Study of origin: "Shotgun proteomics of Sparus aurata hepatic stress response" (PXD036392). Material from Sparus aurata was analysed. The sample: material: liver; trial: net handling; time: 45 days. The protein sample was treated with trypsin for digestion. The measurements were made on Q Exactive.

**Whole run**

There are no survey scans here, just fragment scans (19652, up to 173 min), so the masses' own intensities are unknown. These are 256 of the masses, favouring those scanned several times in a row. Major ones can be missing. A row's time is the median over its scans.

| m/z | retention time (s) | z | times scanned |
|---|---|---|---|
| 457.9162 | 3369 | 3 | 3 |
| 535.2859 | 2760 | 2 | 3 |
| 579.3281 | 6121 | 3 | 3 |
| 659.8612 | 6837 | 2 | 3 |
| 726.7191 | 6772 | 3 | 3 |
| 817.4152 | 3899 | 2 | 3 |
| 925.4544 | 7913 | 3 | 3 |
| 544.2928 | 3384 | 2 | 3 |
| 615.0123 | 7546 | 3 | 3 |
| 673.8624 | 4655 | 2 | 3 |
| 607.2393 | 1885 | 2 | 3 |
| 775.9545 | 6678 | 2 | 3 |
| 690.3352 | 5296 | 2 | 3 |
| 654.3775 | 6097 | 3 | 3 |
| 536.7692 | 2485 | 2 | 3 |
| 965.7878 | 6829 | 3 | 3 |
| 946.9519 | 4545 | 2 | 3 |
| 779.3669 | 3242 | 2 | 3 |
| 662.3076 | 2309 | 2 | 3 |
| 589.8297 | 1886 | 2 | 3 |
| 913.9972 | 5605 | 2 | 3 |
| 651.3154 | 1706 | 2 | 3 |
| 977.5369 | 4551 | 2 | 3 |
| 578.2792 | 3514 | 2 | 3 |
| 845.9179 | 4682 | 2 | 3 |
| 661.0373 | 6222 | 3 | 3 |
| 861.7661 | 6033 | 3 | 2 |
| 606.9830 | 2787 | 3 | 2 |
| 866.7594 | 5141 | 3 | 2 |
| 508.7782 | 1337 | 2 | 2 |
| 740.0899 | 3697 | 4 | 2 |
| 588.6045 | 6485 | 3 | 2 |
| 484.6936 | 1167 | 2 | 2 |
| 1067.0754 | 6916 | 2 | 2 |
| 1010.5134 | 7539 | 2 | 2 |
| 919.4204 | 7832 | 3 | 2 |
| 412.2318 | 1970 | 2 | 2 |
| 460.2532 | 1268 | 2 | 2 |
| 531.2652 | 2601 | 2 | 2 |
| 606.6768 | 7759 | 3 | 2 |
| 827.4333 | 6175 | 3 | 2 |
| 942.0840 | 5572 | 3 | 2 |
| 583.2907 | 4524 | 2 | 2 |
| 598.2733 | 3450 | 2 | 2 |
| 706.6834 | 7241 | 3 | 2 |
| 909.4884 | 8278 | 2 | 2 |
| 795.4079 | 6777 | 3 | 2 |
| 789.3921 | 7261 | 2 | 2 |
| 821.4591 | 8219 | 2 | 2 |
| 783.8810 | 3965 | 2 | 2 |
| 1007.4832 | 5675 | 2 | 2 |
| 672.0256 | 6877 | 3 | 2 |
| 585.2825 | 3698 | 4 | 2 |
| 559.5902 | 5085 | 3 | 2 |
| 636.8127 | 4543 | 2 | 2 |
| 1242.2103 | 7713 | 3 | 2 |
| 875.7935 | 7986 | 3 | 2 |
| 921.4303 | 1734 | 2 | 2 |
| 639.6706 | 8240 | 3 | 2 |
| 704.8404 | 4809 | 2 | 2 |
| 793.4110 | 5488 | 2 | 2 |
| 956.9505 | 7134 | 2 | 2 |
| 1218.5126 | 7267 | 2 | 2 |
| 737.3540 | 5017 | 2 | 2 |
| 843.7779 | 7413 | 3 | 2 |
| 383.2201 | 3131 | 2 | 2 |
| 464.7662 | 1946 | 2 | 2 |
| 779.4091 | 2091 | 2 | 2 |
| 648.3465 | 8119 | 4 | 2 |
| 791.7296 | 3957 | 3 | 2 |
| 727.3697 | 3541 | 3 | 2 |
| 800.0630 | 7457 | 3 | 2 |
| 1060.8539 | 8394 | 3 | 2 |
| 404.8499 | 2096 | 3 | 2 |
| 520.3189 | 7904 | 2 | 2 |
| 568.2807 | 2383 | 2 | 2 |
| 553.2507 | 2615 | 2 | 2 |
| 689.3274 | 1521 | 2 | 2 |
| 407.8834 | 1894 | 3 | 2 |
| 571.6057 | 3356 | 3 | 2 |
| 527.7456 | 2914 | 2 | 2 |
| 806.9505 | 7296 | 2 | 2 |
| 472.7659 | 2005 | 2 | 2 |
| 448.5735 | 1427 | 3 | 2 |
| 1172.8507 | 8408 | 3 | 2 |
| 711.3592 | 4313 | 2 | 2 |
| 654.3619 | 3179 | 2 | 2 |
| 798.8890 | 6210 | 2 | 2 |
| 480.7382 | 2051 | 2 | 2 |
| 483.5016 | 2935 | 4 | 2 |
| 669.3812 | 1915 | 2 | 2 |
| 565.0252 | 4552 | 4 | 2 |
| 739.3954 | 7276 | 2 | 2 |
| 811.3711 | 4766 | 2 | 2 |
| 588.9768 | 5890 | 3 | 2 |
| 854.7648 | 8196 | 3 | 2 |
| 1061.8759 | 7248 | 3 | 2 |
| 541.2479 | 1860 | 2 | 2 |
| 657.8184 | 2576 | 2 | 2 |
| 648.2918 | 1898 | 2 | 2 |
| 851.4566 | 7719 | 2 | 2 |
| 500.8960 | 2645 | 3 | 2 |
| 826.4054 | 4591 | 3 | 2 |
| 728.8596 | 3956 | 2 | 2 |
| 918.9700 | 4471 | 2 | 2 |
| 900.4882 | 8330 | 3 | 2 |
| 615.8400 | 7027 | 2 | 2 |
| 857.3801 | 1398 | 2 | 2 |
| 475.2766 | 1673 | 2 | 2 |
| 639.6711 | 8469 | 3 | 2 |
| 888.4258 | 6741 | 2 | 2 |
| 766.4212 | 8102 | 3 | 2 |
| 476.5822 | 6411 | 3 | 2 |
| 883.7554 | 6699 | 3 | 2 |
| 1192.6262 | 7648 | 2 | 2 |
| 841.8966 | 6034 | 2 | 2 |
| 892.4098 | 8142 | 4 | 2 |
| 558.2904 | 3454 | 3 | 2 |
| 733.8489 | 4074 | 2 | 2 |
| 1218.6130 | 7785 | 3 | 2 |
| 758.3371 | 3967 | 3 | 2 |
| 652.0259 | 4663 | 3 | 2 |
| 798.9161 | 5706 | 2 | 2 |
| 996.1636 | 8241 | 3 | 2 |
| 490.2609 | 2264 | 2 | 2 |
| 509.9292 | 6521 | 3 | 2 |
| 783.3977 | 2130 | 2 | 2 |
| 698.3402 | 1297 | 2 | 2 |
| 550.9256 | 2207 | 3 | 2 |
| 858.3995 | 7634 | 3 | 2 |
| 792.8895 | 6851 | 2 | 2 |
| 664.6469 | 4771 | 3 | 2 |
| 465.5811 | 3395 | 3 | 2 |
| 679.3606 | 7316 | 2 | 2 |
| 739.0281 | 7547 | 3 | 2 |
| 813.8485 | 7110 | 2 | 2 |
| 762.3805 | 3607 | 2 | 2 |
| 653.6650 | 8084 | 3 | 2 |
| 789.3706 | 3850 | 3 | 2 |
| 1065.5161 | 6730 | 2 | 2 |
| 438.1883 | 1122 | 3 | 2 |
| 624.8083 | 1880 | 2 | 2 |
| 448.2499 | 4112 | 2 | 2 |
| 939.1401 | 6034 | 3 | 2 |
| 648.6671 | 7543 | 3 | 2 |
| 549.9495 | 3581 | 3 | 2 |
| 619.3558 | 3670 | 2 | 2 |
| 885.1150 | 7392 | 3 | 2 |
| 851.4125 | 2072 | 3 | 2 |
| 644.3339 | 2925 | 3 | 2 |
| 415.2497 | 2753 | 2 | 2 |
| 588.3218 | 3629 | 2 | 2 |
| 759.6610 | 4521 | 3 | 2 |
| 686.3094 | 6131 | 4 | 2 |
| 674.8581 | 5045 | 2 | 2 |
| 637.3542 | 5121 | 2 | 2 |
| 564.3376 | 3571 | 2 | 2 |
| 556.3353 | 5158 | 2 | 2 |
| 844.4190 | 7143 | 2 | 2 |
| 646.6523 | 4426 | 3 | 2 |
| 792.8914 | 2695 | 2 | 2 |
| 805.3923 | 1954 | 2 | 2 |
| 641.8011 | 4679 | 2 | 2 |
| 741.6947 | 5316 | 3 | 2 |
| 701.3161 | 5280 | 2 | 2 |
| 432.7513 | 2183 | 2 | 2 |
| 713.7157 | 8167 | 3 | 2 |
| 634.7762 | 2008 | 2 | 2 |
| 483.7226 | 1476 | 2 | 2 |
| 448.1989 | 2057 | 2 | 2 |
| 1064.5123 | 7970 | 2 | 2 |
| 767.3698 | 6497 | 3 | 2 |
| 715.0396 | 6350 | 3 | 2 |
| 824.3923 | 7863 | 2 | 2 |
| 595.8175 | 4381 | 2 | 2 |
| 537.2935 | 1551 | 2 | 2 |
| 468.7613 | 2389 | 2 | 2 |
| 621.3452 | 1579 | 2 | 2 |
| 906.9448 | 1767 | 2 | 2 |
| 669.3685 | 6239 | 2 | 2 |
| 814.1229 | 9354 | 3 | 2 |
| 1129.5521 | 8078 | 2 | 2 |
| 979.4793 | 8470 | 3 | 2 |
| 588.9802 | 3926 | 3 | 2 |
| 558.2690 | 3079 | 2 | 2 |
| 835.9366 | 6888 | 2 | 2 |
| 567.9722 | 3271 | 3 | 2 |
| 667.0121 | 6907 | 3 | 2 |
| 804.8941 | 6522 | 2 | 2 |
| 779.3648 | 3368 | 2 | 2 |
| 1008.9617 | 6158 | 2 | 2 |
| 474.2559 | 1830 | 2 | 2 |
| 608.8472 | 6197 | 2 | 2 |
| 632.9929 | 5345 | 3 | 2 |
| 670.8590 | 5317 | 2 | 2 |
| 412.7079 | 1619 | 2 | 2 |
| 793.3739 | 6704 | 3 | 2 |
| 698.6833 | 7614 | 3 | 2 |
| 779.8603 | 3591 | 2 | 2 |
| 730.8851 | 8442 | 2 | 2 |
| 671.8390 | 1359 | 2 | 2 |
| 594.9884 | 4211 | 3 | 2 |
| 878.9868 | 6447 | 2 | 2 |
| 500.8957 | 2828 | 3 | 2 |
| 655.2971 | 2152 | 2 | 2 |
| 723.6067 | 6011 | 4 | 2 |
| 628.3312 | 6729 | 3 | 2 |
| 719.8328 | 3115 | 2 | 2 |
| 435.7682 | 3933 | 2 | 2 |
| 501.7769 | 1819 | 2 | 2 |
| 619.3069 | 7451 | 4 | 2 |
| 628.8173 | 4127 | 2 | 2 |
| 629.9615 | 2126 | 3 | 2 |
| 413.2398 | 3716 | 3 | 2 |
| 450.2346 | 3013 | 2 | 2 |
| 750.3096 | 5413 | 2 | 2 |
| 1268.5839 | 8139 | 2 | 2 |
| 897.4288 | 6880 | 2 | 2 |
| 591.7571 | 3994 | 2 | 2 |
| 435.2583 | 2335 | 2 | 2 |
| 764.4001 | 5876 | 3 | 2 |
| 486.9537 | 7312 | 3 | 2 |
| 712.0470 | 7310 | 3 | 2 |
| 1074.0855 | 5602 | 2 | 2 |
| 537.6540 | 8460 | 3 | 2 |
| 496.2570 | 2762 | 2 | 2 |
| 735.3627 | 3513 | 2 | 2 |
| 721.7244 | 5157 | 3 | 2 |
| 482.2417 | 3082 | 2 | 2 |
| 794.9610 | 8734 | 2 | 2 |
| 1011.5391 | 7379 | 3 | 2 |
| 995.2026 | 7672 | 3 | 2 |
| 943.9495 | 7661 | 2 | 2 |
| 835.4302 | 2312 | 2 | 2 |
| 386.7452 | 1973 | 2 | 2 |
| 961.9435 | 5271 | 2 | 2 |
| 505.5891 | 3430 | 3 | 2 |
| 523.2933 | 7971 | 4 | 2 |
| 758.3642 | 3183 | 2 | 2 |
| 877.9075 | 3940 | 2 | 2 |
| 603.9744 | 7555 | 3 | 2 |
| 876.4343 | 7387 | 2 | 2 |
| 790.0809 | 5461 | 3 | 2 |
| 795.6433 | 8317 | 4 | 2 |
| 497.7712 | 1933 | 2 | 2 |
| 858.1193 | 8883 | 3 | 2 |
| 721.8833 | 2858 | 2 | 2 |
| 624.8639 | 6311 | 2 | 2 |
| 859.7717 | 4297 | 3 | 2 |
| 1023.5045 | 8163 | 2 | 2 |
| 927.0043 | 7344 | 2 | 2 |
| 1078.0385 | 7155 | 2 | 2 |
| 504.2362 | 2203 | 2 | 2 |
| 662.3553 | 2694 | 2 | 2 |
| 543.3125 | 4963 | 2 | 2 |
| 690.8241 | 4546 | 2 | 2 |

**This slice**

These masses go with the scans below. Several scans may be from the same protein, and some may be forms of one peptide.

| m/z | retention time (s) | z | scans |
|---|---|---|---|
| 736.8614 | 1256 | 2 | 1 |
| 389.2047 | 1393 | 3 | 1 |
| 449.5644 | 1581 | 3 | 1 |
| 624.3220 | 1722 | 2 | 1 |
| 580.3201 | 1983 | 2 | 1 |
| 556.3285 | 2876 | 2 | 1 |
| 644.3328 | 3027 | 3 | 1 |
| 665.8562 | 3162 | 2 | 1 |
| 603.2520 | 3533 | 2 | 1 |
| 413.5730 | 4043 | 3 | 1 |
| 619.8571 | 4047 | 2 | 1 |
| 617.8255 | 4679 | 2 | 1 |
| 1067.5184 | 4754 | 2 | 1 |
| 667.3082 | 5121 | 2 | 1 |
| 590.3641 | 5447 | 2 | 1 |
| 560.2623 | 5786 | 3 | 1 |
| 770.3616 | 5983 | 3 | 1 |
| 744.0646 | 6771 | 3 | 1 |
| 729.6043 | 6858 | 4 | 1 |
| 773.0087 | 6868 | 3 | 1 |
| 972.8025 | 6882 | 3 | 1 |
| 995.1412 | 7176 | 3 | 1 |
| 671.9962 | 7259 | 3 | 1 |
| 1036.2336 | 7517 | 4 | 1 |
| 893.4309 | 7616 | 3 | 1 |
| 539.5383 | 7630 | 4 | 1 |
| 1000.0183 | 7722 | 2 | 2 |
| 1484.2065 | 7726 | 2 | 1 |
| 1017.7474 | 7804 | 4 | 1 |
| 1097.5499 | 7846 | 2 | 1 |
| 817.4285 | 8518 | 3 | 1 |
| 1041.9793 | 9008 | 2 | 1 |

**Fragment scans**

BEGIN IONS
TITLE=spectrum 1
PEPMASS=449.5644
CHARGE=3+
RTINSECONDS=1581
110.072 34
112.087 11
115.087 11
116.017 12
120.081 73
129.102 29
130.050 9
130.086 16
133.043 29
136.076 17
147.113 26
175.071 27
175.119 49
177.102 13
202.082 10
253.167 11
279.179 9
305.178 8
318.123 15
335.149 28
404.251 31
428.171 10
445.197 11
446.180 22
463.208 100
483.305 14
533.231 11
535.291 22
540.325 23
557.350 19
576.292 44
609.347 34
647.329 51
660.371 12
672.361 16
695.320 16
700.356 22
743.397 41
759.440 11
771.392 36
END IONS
Ion assignments:
y1 +R 175.119
y2 +C[Carbamidomethyl] 335.149
y3 +Q 463.208
y4 +I 576.292
y5 +A 647.329
b4 483.305
b5 +G 540.325
b6 +C[Carbamidomethyl] 700.356
b7 +A 771.392
y2-NH3 318.123
y3-H2O 445.197
y3-NH3 446.180
b2-NH3 253.167
a6 672.361
a7 743.397
Imm-R-NH3 112.087
Imm-C(cam) 133.043
Likeliest peptide: IRVNGC[Carbamidomethyl]AIQC[Carbamidomethyl]R
Reliability: very high
Protein: Pyruvate carboxylase (PC, A0A671YZ76)

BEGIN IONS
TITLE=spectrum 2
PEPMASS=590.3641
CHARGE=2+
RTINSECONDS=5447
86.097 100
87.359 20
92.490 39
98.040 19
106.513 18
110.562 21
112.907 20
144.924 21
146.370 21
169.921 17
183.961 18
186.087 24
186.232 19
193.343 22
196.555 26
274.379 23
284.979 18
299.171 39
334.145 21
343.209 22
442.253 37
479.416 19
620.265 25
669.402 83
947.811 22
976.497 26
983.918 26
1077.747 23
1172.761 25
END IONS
Ion assignments:
y6 669.402
b3 +IAN 299.171
Imm-L/I 86.097
Likeliest peptide: IANIVPLNGLR
Reliability: low
Protein: Cytochrome P450, family 2, subfamily N, polypeptide 13 (LOC115592003, A0A671VYZ4), if the peptide is right

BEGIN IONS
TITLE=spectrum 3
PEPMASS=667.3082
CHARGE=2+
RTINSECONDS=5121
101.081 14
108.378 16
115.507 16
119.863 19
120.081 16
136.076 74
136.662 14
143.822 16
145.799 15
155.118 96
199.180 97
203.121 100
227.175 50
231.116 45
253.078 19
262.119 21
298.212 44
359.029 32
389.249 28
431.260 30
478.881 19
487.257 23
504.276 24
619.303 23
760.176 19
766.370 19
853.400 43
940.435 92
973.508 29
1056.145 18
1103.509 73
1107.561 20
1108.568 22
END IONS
Ion assignments:
y3 +LTR 389.249
y4 +D 504.276
y5 +D 619.303
y6 +F 766.370
y7 +S 853.400
y8 +S 940.435
b2 +VM 231.116
a2 203.121
Imm-F 120.081
Imm-Y 136.076
Likeliest peptide: VMYSSFDDLTR
Reliability: very high
Protein: UDP-glucuronosyltransferase (UGT1A1, A0A671XNX3)

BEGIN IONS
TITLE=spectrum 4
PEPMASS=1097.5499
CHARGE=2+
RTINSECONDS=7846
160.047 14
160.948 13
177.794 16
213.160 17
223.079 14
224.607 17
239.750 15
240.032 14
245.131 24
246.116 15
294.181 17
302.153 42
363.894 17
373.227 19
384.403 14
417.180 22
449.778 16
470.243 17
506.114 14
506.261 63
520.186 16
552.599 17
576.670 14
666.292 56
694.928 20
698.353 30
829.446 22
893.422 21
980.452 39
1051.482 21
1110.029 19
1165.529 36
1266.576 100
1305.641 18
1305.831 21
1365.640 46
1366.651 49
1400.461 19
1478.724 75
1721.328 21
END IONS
Ion assignments:
y2 +FK 294.181
y4 +PD 506.261
y5 +C[Carbamidomethyl] 666.292
y8 +GGI 893.422
y9 +S 980.452
y10 +A 1051.482
y11 +N 1165.529
y12 +T 1266.576
y13 +V 1365.640
y14 +L 1478.724
b2 +LM 245.131
b3 +G 302.153
b8 829.446
b7-H2O 698.353
int. VL 213.160
int. MGVE 417.180
int. C[Carbamidomethyl]PDF 520.186
y13 M+1 1366.651
Likeliest peptide: LMGVESVLVTNASGGIC[Carbamidomethyl]PDFK
Reliability: very high
Protein: Purine nucleoside phosphorylase (pnp4b, A0A671UJG9)

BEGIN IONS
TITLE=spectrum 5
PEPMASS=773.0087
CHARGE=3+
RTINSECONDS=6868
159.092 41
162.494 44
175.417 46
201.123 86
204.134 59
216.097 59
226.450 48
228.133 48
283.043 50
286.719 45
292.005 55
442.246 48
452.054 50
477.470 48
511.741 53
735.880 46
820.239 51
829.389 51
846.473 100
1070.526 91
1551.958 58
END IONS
Ion assignments:
y2 +GK 204.134
y10 1070.526
y15^2+ 829.389
a2 216.097
Imm-W 159.092
Likeliest peptide: NEWETPDNFNPGHFLDAEGK
Reliability: low
Protein: Cytochrome P450, family 2, subfamily N, polypeptide 13 (LOC115592003, A0A671VYZ4), if the peptide is right

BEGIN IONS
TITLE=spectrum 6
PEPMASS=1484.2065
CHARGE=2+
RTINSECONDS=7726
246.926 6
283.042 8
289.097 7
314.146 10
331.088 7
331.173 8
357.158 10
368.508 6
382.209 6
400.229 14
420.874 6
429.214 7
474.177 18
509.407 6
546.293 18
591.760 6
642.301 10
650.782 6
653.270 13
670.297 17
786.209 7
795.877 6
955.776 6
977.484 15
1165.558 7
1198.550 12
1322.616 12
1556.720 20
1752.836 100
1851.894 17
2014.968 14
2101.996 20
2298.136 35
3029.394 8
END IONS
Ion assignments:
y3 +PQR 400.229
y8 977.484
y12 1322.616
y14 +SF 1556.720
y16 +PV 1752.836
y17 +V 1851.894
y18 +Y 2014.968
y19 +S 2101.996
y21 +PV 2298.136
b3 +ANQ 314.146
b4 +C[Carbamidomethyl] 474.177
b6 +PV 670.297
b6-NH3 653.270
b11-NH3 1198.550
a6 642.301
int. QC[Carbamidomethyl] 289.097
int. C[Carbamidomethyl]PV 357.158
int. PVSYV 546.293
Likeliest peptide: ANQC[Carbamidomethyl]PVPVSYVPVSFSGNSPTMTFPQR
Reliability: high
Protein: UDP-glucuronosyltransferase (UGT1A1, A0A671XNX3)

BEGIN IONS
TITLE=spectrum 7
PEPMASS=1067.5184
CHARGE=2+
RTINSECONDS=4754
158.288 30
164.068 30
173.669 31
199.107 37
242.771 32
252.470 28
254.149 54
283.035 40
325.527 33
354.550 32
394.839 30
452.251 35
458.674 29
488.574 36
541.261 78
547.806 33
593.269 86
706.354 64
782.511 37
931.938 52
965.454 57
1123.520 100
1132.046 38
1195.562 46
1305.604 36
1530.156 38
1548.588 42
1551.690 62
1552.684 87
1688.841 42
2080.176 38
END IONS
Ion assignments:
y5 593.269
y6 +L 706.354
y8 +MQ 965.454
y10 +SA 1123.520
y14 1551.690
y17^2+ +PTI 931.938
b3-H2O 254.149
b5-H2O 452.251
int. PTIND 541.261
y14 M+1 1552.684
Likeliest peptide: ATVPTINDQASAMQLSQC[Carbamidomethyl]AK
Reliability: high
Protein: Talin 1 (TLN1, A0A671YDV1)

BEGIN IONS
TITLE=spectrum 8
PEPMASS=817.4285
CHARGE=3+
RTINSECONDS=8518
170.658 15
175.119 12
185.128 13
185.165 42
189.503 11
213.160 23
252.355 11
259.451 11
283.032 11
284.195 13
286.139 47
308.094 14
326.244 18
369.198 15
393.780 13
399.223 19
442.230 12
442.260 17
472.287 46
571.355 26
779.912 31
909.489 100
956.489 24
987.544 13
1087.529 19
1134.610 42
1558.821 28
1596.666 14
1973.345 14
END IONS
Ion assignments:
y1 +R 175.119
y3 +HG 369.198
y9 909.489
b8 956.489
b9 +M 1087.529
int. PGVTS 442.230
Likeliest peptide: KLIEDVEEMLNNLPGVTSVHGR
Reliability: low
Protein: 26S proteasome non-ATPase regulatory subunit 13 (PSMD13, A0A671WTY6), if the peptide is right

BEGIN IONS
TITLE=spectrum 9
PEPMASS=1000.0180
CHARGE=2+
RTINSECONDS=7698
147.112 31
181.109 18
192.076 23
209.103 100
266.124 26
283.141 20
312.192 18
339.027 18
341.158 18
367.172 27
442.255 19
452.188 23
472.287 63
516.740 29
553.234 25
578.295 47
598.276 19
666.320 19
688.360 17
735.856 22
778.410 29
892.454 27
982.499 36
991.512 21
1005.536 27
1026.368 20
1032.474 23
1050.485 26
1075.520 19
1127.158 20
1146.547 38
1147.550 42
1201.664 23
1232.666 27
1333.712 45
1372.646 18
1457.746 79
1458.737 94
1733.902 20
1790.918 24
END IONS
Ion assignments:
y1 +K 147.112
y5 578.295
y7 +SI 778.410
y8 +N 892.454
y9 +L 1005.536
y11 +NL 1232.666
y12 +T 1333.712
y16 1733.902
y17 +G 1790.918
b2 +AH 209.103
b3 +G 266.124
b4 +T 367.172
b6 +GE 553.234
b7 +L 666.320
a2 181.109
Likeliest peptide: AHGTGELTNLLNSIC[Carbamidomethyl]TAVK
Reliability: very high
Protein: Fructose-1,6-bisphosphatase 1 (fbp1b, A0A671VE97)

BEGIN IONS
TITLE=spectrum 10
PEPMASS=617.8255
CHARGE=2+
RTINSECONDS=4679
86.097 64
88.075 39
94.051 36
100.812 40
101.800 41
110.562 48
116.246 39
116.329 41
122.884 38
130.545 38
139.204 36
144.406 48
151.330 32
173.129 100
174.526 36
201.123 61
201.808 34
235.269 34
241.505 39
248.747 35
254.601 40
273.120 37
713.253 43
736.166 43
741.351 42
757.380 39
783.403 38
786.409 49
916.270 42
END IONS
Ion assignments:
y7 786.409
b2 +TV 201.123
a2 173.129
Imm-L/I 86.097
Likeliest peptide: TVTFPGLTDQR
Reliability: low
Protein: Multiple inositol polyphosphate phosphatase 1 (LOC115596477, A0A671WVJ6), if the peptide is right

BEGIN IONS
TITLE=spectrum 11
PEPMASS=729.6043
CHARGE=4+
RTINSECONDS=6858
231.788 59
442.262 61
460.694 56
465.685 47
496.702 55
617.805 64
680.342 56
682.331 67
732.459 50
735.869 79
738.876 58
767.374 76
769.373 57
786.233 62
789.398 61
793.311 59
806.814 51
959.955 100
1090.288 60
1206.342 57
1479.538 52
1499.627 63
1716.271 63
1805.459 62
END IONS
Ion assignments:
y6 680.342
y7 +S 767.374
b12^2+ 617.805
b13^2+ +E 682.331
b14^2+ +I 738.876
b15^2+ +T 789.398
b18^2+ +PED 959.955
Likeliest peptide: ALEEGLRAAHGEEITPEDVMSAAMYPK
Reliability: high
Protein: Pyruvate carboxylase (PC, A0A671YZ76)

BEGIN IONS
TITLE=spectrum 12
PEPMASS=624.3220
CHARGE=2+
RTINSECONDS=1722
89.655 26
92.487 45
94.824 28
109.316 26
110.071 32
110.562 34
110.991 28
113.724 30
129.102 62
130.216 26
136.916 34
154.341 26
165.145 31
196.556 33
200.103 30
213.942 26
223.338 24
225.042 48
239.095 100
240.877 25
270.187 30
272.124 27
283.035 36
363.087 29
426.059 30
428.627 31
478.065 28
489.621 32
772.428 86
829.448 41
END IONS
Ion assignments:
y7 772.428
y8 +G 829.448
b3 +VGD 272.124
a2 129.102
Likeliest peptide: VGDFGPVSGREK
Reliability: high
Protein: Cathepsin Z (CTSZ, A0A671YI65)

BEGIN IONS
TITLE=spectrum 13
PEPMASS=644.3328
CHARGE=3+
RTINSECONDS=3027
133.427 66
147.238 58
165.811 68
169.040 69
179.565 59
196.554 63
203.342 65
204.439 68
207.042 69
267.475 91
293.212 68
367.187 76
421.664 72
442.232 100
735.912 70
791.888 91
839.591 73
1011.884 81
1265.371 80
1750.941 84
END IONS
Ion assignments: nothing assigned
Likeliest peptide: none found

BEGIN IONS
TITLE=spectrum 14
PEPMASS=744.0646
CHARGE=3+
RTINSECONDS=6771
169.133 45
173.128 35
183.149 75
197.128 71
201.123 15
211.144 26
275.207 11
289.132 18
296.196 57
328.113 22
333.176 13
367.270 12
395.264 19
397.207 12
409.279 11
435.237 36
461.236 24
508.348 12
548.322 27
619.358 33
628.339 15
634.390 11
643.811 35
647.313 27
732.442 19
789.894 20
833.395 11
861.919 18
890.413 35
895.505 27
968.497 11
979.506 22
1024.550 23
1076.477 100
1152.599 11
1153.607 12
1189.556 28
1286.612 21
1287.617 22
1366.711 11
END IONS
Ion assignments:
y2 +KK 275.207
y3 +C[Carbamidomethyl] 435.237
y4 +I 548.322
y5 +A 619.358
y6 +L 732.442
y7 +Y 895.505
y8 +E 1024.550
y9 +Q 1152.599
y11 +DV 1366.711
y13^2+ +PD 789.894
y15^2+ +GS 861.919
b2 +VP 197.128
b3 +V 296.196
b4 +V 395.264
b5 +L 508.348
b10 979.506
b7-H2O 634.390
a2 169.133
a4 367.270
int. C[Carbamidomethyl]K 289.132
int. PDD 328.113
int. PVVL 409.279
y9 M+1 1153.607
Likeliest peptide: VPVVLGSPDDVQEYLAIC[Carbamidomethyl]KK
Reliability: very high
Protein: Fructose-1,6-bisphosphatase 1 (fbp1b, A0A671VE97)

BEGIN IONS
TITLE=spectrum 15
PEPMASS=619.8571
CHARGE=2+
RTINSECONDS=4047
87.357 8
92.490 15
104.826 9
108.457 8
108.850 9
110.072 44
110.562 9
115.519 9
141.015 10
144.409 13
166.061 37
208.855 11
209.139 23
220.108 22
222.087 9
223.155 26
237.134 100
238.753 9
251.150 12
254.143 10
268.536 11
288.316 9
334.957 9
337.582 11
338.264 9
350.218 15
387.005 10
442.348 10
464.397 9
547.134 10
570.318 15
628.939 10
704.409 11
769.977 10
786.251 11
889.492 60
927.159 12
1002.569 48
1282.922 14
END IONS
Ion assignments:
y6 704.409
y8 +GQ 889.492
y9 +I 1002.569
y10^2+ +H 570.318
b2 +VH 237.134
b3 +I 350.218
a2 209.139
int. HI-CO 223.155
int. HI 251.150
Imm-H 110.072
Likeliest peptide: VHIGQVIMSVR
Reliability: high
Protein: Ribosomal protein L10 (RPL10L, A0A671XXB7)

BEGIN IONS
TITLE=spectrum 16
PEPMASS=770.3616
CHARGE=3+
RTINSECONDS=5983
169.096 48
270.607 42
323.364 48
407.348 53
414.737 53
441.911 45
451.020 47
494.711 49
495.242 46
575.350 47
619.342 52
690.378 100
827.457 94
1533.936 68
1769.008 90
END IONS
Ion assignments:
y5 690.378
b2 +AP 169.096
Likeliest peptide: APGQREC[Carbamidomethyl]DYSIDNINKC[Carbamidomethyl]IR
Reliability: low
Protein: a variant or close relative of Talin 1 (TLN1, A0A671YDV1), if the peptide is right

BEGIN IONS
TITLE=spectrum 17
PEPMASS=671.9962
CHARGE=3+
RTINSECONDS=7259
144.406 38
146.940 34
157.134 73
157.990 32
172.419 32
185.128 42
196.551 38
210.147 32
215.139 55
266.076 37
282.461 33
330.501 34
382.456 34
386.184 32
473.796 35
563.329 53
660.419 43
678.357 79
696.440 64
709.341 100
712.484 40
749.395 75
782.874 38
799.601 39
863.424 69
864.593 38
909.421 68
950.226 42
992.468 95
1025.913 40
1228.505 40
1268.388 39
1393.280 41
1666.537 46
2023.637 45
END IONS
Ion assignments:
y4 563.329
y5 +D 678.357
y6 +A 749.395
y7 +C[Carbamidomethyl] 909.421
b7 863.424
b8 +E 992.468
b13^2+ 782.874
Likeliest peptide: VTRTEFEELC[Carbamidomethyl]ADLFQR
Reliability: high
Protein: Hypoxia up-regulated protein 1 (HYOU1, A0A671VD86)

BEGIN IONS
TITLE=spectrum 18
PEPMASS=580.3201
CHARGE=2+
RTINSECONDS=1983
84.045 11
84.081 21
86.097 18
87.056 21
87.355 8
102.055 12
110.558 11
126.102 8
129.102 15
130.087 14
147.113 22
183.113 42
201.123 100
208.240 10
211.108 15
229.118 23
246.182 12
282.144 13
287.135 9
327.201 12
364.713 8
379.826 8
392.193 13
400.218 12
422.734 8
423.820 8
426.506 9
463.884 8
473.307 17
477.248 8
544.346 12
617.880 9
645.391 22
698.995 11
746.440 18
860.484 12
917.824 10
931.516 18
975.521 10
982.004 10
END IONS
Ion assignments:
y1 +K 147.113
y2 +V 246.182
y4 +NL 473.307
y5 +A 544.346
y6 +T 645.391
y7 +T 746.440
y8 +N 860.484
y9 +A 931.516
b2 +EV 229.118
y1-H2O 129.102
y1-NH3 130.087
y7-H2O^2+ 364.713
b2-H2O 211.108
b3-H2O 282.144
a1 102.055
a2 201.123
int. ANT 287.135
int. NLV 327.201
int. TANL 400.218
Imm-E-H2O 84.045
Imm-K-NH3 84.081
Imm-L/I 86.097
Imm-N 87.056
Likeliest peptide: EVANTTANLVK
Reliability: very high
Protein: Talin 1 (TLN1, A0A671YDV1)

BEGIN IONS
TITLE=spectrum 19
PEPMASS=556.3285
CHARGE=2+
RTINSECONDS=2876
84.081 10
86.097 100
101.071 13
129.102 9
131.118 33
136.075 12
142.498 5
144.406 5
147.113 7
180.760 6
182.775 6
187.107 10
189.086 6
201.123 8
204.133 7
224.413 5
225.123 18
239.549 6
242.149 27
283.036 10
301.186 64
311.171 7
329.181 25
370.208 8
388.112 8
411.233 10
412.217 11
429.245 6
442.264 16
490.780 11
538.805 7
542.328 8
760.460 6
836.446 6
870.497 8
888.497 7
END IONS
Ion assignments:
y1 +K 147.113
y2 +G 204.133
y3 +P 301.186
y4 +Q 429.245
y5 +L 542.328
y8 +SLQ 870.497
b2 +LQ 242.149
b3 +S 329.181
b4 +L 442.264
y1-H2O 129.102
y2-NH3 187.107
y4-H2O 411.233
y4-NH3 412.217
y9-H2O^2+ 490.780
b2-NH3 225.123
b3-H2O 311.171
int. SL 201.123
int. QLQ 370.208
Imm-K-NH3 84.081
Imm-L/I 86.097
Imm-Q 101.071
Likeliest peptide: LQSLQLQPGK
Reliability: very high
Protein: Podocan (PODN, A0A671UXV7)

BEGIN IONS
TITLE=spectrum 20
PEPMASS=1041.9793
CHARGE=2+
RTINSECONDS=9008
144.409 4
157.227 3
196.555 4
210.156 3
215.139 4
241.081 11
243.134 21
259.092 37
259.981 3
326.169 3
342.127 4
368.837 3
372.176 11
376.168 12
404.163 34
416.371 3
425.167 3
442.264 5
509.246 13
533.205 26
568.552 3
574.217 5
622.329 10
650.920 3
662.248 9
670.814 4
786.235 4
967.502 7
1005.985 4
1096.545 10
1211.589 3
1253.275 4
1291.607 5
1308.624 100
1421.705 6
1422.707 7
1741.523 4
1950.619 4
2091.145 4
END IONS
Ion assignments:
y4 509.246
y5 +I 622.329
y8 +TMI 967.502
y9 +E 1096.545
y11 +PD 1308.624
y12 +I 1421.705
b3 +C[Pyro-carbamidomethyl]FI 404.163
b4 +E 533.205
b5 +E 662.248
y11-NH3 1291.607
a3 376.168
int. IE-CO 215.139
int. EE-H2O 241.081
int. IE 243.134
int. EE 259.092
int. IPD 326.169
int. PDE 342.127
int. IEE 372.176
int. PDETM 574.217
y12 M+1 1422.707
Likeliest peptide: C[Pyro-carbamidomethyl]FIEEIPDETMIIGNYR
Reliability: moderate
Protein: Transmembrane p24 trafficking protein 9 (TMED9, A0A671UHH7), if the peptide is right

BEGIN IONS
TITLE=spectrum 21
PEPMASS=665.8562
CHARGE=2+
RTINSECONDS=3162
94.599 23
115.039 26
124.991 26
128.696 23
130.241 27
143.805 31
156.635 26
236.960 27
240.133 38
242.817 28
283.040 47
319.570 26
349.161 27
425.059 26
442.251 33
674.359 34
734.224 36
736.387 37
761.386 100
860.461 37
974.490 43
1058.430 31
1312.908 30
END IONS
Ion assignments:
y6 674.359
y7 +S 761.386
y8 +V 860.461
y9 +N 974.490
b3-H2O 240.133
Likeliest peptide: GSIVNVSSINGQR
Reliability: high
Protein: Zgc:101858 (zgc:101858, A0A671XMP5)

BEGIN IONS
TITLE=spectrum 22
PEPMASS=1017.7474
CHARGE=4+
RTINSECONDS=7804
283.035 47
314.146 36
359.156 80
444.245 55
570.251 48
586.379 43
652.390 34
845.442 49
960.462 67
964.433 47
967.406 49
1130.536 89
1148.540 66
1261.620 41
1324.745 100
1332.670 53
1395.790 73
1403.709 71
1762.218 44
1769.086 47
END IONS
Ion assignments:
y4 444.245
y12 1324.745
y13 +A 1395.790
b7 845.442
b8 +D 960.462
b10 +ST 1148.540
b11 +I 1261.620
b12 +A 1332.670
b10-H2O 1130.536
Likeliest peptide: RIMAMLEDSTIAVGGENDESDC[Carbamidomethyl]YIAPTVLQDVKPEAK at M+2
Reliability: low
Protein: Aldehyde dehydrogenase (aldh3a2b, A0A671W9Z7), if the peptide is right

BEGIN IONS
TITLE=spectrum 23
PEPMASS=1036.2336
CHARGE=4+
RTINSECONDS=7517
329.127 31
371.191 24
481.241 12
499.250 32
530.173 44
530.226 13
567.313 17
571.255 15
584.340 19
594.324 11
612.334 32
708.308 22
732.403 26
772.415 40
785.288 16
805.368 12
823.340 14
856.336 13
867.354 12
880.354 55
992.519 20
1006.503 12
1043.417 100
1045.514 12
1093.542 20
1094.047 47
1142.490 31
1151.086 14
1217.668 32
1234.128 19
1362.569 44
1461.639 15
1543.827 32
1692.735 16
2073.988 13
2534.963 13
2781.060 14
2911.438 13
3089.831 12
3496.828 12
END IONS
Ion assignments:
y7 732.403
y9 +PY 992.519
y11 +PK 1217.668
y15 1543.827
y15^2+ 772.415
y21^2+ 1093.542
y24^2+ +PAI 1234.128
b4 371.191
b8 867.354
b6-H2O 571.255
int. AC[Carbamidomethyl]P 329.127
int. PDDSD 530.173
int. PVSMD 530.226
y21^2+ M+1 1094.047
Likeliest peptide: SSPVSMDYSNFGTAAC[Carbamidomethyl]PAIIPDDSDPASAPKPYPQFVGGK
Reliability: low
Protein: Aldehyde dehydrogenase 16 family, member A1 (aldh16a1, A0A671X9Q7), if the peptide is right
Probably mixed in: ALADAGIPYSSIEQAC[Carbamidomethyl]VGYVYGDSTC[Carbamidomethyl]GQR [z=3] - b6 499.250, b7 612.334, y6 708.308, y7 823.340, y8 880.354, y9 1043.417, y10 1142.490, y12 1362.569, y13 1461.639

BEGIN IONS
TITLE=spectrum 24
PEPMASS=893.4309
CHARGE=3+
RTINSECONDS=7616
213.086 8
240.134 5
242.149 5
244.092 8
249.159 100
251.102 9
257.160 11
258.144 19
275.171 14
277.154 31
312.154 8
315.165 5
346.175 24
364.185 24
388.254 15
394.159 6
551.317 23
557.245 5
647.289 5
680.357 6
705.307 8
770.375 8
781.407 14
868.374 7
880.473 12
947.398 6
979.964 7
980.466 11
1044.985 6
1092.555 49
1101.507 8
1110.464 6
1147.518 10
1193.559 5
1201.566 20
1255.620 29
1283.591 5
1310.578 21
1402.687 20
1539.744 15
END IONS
Ion assignments:
y2 +QK 275.171
y3 +L 388.254
y4 +Y 551.317
y5 +E 680.357
y6 +T 781.407
y7 +V 880.473
y9 +PD 1092.555
y10 +Y 1255.620
y11 +F 1402.687
y12 +H 1539.744
y12^2+ 770.375
y16^2+ 979.964
y18^2+ +NE 1101.507
y20^2+ +SL 1201.566
b2 +IY 277.154
b3 +S 364.185
y2-H2O 257.160
y2-NH3 258.144
b3-H2O 346.175
b20-H2O^2+ 1193.559
a2 249.159
int. PD 213.086
int. LQ 242.149
int. NE 244.092
int. YS 251.102
int. PDV 312.154
int. SLN 315.165
int. TEY 394.159
int. PDVTEY 705.307
y16^2+ M+1 980.466
Likeliest peptide: IYSLNEGYAQHFYPDVTEYLQK
Reliability: very high
Protein: Fructose-1,6-bisphosphatase 1 (fbp1b, A0A671VE97)

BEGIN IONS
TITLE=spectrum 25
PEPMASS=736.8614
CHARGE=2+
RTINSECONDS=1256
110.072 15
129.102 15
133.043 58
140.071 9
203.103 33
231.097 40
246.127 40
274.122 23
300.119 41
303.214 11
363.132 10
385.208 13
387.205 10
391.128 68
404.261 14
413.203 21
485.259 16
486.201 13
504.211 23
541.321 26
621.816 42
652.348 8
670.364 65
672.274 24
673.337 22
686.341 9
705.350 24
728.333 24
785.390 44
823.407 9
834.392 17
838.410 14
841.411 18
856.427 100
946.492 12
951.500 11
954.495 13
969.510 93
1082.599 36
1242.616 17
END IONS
Ion assignments:
y2 +RK 303.214
y3 +T 404.261
y4 +H 541.321
y5 +E 670.364
y6 +D 785.390
y7 +A 856.427
y8 +L 969.510
y8^2+ 485.259
y9 +L 1082.599
y10 +C[Carbamidomethyl] 1242.616
y10^2+ 621.816
y11^2+ +E 686.341
b2 +TE 231.097
b3 +C[Carbamidomethyl] 391.128
b4 +L 504.211
y1-H2O 129.102
y5-H2O 652.348
y7-H2O 838.410
y8-H2O 951.500
b4-H2O 486.201
a2 203.103
a3 363.132
int. C[Carbamidomethyl]L-CO 246.127
int. C[Carbamidomethyl]L 274.122
int. C[Carbamidomethyl]LL 387.205
Imm-H 110.072
Imm-C(cam) 133.043
Likeliest peptide: TEC[Carbamidomethyl]LLADEHTRK
Reliability: very high
Protein: Ribosome binding protein 1a (RRBP1, A0A671YV38)

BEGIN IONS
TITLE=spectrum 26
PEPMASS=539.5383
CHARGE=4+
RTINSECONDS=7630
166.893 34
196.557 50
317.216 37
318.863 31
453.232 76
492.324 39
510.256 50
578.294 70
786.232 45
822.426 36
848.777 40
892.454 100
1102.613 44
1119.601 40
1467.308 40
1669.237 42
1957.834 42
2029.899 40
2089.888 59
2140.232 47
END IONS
Against scan 9, the neutral mass is about 156.10 Da heavier. Shared peaks include that scan's y5 and y8. Shifted by that mass: scan 9's b7 to 822.426 (b8 here).
Ion assignments:
y3 +AVK 317.216
y5 +C[Carbamidomethyl]T 578.294
y8 +NSI 892.454
b8 822.426
b9-H2O^2+ 453.232
b10-H2O^2+ 510.256
Likeliest peptide: RAHGTGELTNLLNSIC[Carbamidomethyl]TAVK
Reliability: low
Protein: Fructose-1,6-bisphosphatase 1 (fbp1b, A0A671VE97), if the peptide is right

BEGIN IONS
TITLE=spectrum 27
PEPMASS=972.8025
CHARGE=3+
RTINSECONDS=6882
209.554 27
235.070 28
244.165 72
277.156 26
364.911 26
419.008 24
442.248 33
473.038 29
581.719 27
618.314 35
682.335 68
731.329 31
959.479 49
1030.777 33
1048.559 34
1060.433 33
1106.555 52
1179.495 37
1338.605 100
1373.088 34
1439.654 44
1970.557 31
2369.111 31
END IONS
Ion assignments:
y2 +PK 244.165
y12 1338.605
y13 +T 1439.654
b10 1048.559
b13^2+ +GEE 682.335
Likeliest peptide: ALEEGLRAAHGEEITPEDVMSAAMYPK at M+1
Reliability: low
Protein: Pyruvate carboxylase (PC, A0A671YZ76), if the peptide is right

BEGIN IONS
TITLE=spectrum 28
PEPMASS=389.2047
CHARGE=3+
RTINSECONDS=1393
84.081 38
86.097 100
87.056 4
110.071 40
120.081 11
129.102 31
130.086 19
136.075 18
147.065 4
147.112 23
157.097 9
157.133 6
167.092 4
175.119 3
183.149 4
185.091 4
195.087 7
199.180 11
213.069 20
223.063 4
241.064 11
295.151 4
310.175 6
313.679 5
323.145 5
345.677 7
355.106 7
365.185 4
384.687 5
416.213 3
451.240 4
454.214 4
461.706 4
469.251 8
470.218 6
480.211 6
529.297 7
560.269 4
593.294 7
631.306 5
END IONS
Ion assignments:
y1 +K 147.112
y2 +Y 310.175
y4 +SY 560.269
y5 +A 631.306
y6^2+ +H 384.687
y8^2+ +GN 470.218
y1-H2O 129.102
y1-NH3 130.086
y8-NH3^2+ 461.706
a2 199.180
int. NHA 323.145
Imm-K-NH3 84.081
Imm-L/I 86.097
Imm-N 87.056
Imm-H 110.071
Imm-Y 136.075
Likeliest peptide: IIGNHASYYK
Reliability: very high
Protein: 26S proteasome non-ATPase regulatory subunit 13 (PSMD13, A0A671WTY6)

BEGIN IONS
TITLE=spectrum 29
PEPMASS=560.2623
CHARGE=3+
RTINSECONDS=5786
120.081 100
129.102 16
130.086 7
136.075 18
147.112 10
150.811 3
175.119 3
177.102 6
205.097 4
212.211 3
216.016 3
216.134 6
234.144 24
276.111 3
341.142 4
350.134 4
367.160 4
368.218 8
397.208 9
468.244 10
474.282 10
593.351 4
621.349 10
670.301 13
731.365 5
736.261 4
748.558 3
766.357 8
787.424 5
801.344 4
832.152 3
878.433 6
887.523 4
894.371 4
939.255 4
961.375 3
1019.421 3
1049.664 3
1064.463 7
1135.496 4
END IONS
Ion assignments:
y1 +K 147.112
y2 +S 234.144
y3 +Y 397.208
y4 +A 468.244
y6 +SD 670.301
y7 +M 801.344
y8 +C[Carbamidomethyl] 961.375
y13^2+ 766.357
b2 +FG 205.097
b4 +IR 474.282
b5 +F 621.349
b7 +PC[Carbamidomethyl] 878.433
y1-H2O 129.102
y1-NH3 130.086
y2-H2O 216.134
a2 177.102
a5 593.351
int. DAY 350.134
Imm-F 120.081
Imm-Y 136.075
Likeliest peptide: FGIRFPC[Carbamidomethyl]MSDAYSK
Reliability: very high
Protein: Purine nucleoside phosphorylase (pnp4b, A0A671UJG9)

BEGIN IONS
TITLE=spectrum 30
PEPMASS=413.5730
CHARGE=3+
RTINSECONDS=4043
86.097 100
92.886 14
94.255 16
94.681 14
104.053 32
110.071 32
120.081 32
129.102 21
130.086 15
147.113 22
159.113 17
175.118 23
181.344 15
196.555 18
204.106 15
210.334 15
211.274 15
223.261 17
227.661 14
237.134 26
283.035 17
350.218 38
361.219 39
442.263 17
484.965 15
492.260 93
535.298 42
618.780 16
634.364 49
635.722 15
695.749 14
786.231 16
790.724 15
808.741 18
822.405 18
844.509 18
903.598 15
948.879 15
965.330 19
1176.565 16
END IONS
Ion assignments:
y1 +R 175.118
y3 +SV 361.219
y4 +M 492.260
b2 +VH 237.134
b3 +I 350.218
b5 +GQ 535.298
b6 +V 634.364
Imm-L/I 86.097
Imm-M 104.053
Imm-H 110.071
Likeliest peptide: VHIGQVIMSVR
Reliability: very high
Protein: Ribosomal protein L10 (RPL10L, A0A671XXB7)

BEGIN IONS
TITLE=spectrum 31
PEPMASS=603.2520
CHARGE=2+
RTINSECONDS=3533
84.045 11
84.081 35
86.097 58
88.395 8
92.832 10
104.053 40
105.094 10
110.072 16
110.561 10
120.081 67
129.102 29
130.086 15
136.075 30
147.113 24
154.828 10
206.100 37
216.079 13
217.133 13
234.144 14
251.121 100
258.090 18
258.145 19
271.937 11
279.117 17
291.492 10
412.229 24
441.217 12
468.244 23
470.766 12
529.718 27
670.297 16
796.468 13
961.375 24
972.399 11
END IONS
Relative to scan 29, the neutral mass is about 473.28 Da lighter. The peaks in common include that scan's y1, y2, y4, y6 and y8. Moved by the same mass, divided by the ion's charge: that scan's y13^2+ to 529.718 (y9^2+ here).
Ion assignments:
y1 +K 147.113
y2 +S 234.144
y4 +AY 468.244
y6 +SD 670.297
y8 +C[Carbamidomethyl]M 961.375
y9^2+ +P 529.718
y1-H2O 129.102
y1-NH3 130.086
a2 217.133
Imm-K-NH3 84.081
Imm-M 104.053
Imm-F 120.081
Imm-Y 136.075
Likeliest peptide: FPC[Carbamidomethyl]MSDAYSK
Reliability: very high
Protein: Purine nucleoside phosphorylase (pnp4b, A0A671UJG9)

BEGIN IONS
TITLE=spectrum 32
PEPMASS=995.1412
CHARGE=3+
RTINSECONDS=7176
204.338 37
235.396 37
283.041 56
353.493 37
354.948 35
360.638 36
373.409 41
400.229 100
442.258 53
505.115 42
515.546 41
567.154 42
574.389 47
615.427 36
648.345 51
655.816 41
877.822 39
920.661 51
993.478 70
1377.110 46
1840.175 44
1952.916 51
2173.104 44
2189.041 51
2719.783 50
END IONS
Ion assignments:
y3 +PQR 400.229
y5 +TF 648.345
y8 +PTM[Oxidation] 993.478
b21 2189.041
Likeliest peptide: ANQC[Carbamidomethyl]PVPVSYVPVSFSGNSPTM[Oxidation]TFPQR
Reliability: low
Protein: UDP-glucuronosyltransferase (UGT1A1, A0A671XNX3), if the peptide is right

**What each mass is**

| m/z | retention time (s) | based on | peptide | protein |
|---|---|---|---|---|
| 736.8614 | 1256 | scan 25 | TEC[Carbamidomethyl]LLADEHTRK | RRBP1 |
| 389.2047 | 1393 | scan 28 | IIGNHASYYK | PSMD13 |
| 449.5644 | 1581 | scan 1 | IRVNGC[Carbamidomethyl]AIQC[Carbamidomethyl]R | Pyruvate carboxylase (A0A671YZ76) |
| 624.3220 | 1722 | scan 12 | VGDFGPVSGREK | CTSZ |
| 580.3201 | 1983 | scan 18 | EVANTTANLVK | TLN1 |
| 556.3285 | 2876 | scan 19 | LQSLQLQPGK | PODN |
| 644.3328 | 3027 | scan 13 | unlabelled | - |
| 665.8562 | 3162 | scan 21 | GSIVNVSSINGQR | Zgc:101858 (A0A671XMP5) |
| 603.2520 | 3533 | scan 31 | FPC[Carbamidomethyl]MSDAYSK | pnp4b |
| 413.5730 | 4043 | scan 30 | VHIGQVIMSVR | RPL10L |
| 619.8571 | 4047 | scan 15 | VHIGQVIMSVR | RPL10L |
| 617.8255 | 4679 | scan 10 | TVTFPGLTDQR (uncertain) | Multiple inositol polyphosphate phosphatase 1 (A0A671WVJ6), if the peptide is right |
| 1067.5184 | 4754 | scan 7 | ATVPTINDQASAMQLSQC[Carbamidomethyl]AK | TLN1 |
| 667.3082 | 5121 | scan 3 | VMYSSFDDLTR | UGT1A1 |
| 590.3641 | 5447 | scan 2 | IANIVPLNGLR (uncertain) | Cytochrome P450, family 2, subfamily N, polypeptide 13 (A0A671VYZ4), if the peptide is right |
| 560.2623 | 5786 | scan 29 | FGIRFPC[Carbamidomethyl]MSDAYSK | pnp4b |
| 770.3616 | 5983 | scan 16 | APGQREC[Carbamidomethyl]DYSIDNINKC[Carbamidomethyl]IR (only a guess) | a variant or close relative of TLN1, if the peptide is right |
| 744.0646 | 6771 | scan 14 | VPVVLGSPDDVQEYLAIC[Carbamidomethyl]KK | fbp1b |
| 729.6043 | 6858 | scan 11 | ALEEGLRAAHGEEITPEDVMSAAMYPK | Pyruvate carboxylase (A0A671YZ76) |
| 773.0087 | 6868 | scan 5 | NEWETPDNFNPGHFLDAEGK (uncertain) | Cytochrome P450, family 2, subfamily N, polypeptide 13 (A0A671VYZ4), if the peptide is right |
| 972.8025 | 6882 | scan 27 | ALEEGLRAAHGEEITPEDVMSAAMYPK at M+1 (uncertain) | Pyruvate carboxylase (A0A671YZ76), if the peptide is right |
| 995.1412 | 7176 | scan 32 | ANQC[Carbamidomethyl]PVPVSYVPVSFSGNSPTM[Oxidation]TFPQR (uncertain) | UGT1A1, if the peptide is right |
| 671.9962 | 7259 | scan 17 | VTRTEFEELC[Carbamidomethyl]ADLFQR | HYOU1 |
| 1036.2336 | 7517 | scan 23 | SSPVSMDYSNFGTAAC[Carbamidomethyl]PAIIPDDSDPASAPKPYPQFVGGK (uncertain) | aldh16a1, if the peptide is right |
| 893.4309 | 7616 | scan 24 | IYSLNEGYAQHFYPDVTEYLQK | fbp1b |
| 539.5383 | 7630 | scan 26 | RAHGTGELTNLLNSIC[Carbamidomethyl]TAVK (uncertain) | fbp1b, if the peptide is right |
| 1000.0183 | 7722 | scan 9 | AHGTGELTNLLNSIC[Carbamidomethyl]TAVK | fbp1b |
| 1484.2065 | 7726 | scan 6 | ANQC[Carbamidomethyl]PVPVSYVPVSFSGNSPTMTFPQR | UGT1A1 |
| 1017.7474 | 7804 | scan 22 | RIMAMLEDSTIAVGGENDESDC[Carbamidomethyl]YIAPTVLQDVKPEAK at M+2 (uncertain) | aldh3a2b, if the peptide is right |
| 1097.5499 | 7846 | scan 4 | LMGVESVLVTNASGGIC[Carbamidomethyl]PDFK | pnp4b |
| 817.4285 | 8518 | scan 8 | KLIEDVEEMLNNLPGVTSVHGR (uncertain) | PSMD13, if the peptide is right |
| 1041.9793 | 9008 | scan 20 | C[Pyro-carbamidomethyl]FIEEIPDETMIIGNYR (uncertain) | TMED9, if the peptide is right |

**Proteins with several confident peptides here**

- Scans 1 and 11: 2 peptides of Pyruvate carboxylase (PC, A0A671YZ76). These scans cover residues 374-384 and 996-1022 of its 1186 residues. Scan 27 may belong here too.
- Scans 3 and 6: 2 peptides of UDP-glucuronosyltransferase (UGT1A1, A0A671XNX3). These scans cover residues 182-208 and 224-234 of its 528 residues. Scan 32 may belong here too.
- Scans 4, 29 and 31: 3 peptides of Purine nucleoside phosphorylase (pnp4b, A0A671UJG9). These scans cover residues 106-126 and 156-169 of its 291 residues.
- Scans 7 and 18: 2 peptides of Talin 1 (TLN1, A0A671YDV1). These scans cover residues 1008-1027 and 1533-1543 of its 2544 residues. Scan 16 may belong here too.
- Scans 9, 14 and 24: 3 peptides of Fructose-1,6-bisphosphatase 1 (fbp1b, A0A671VE97). These scans cover residues 25-43, 209-230 and 315-334 of its 337 residues. Scan 26 may belong here too.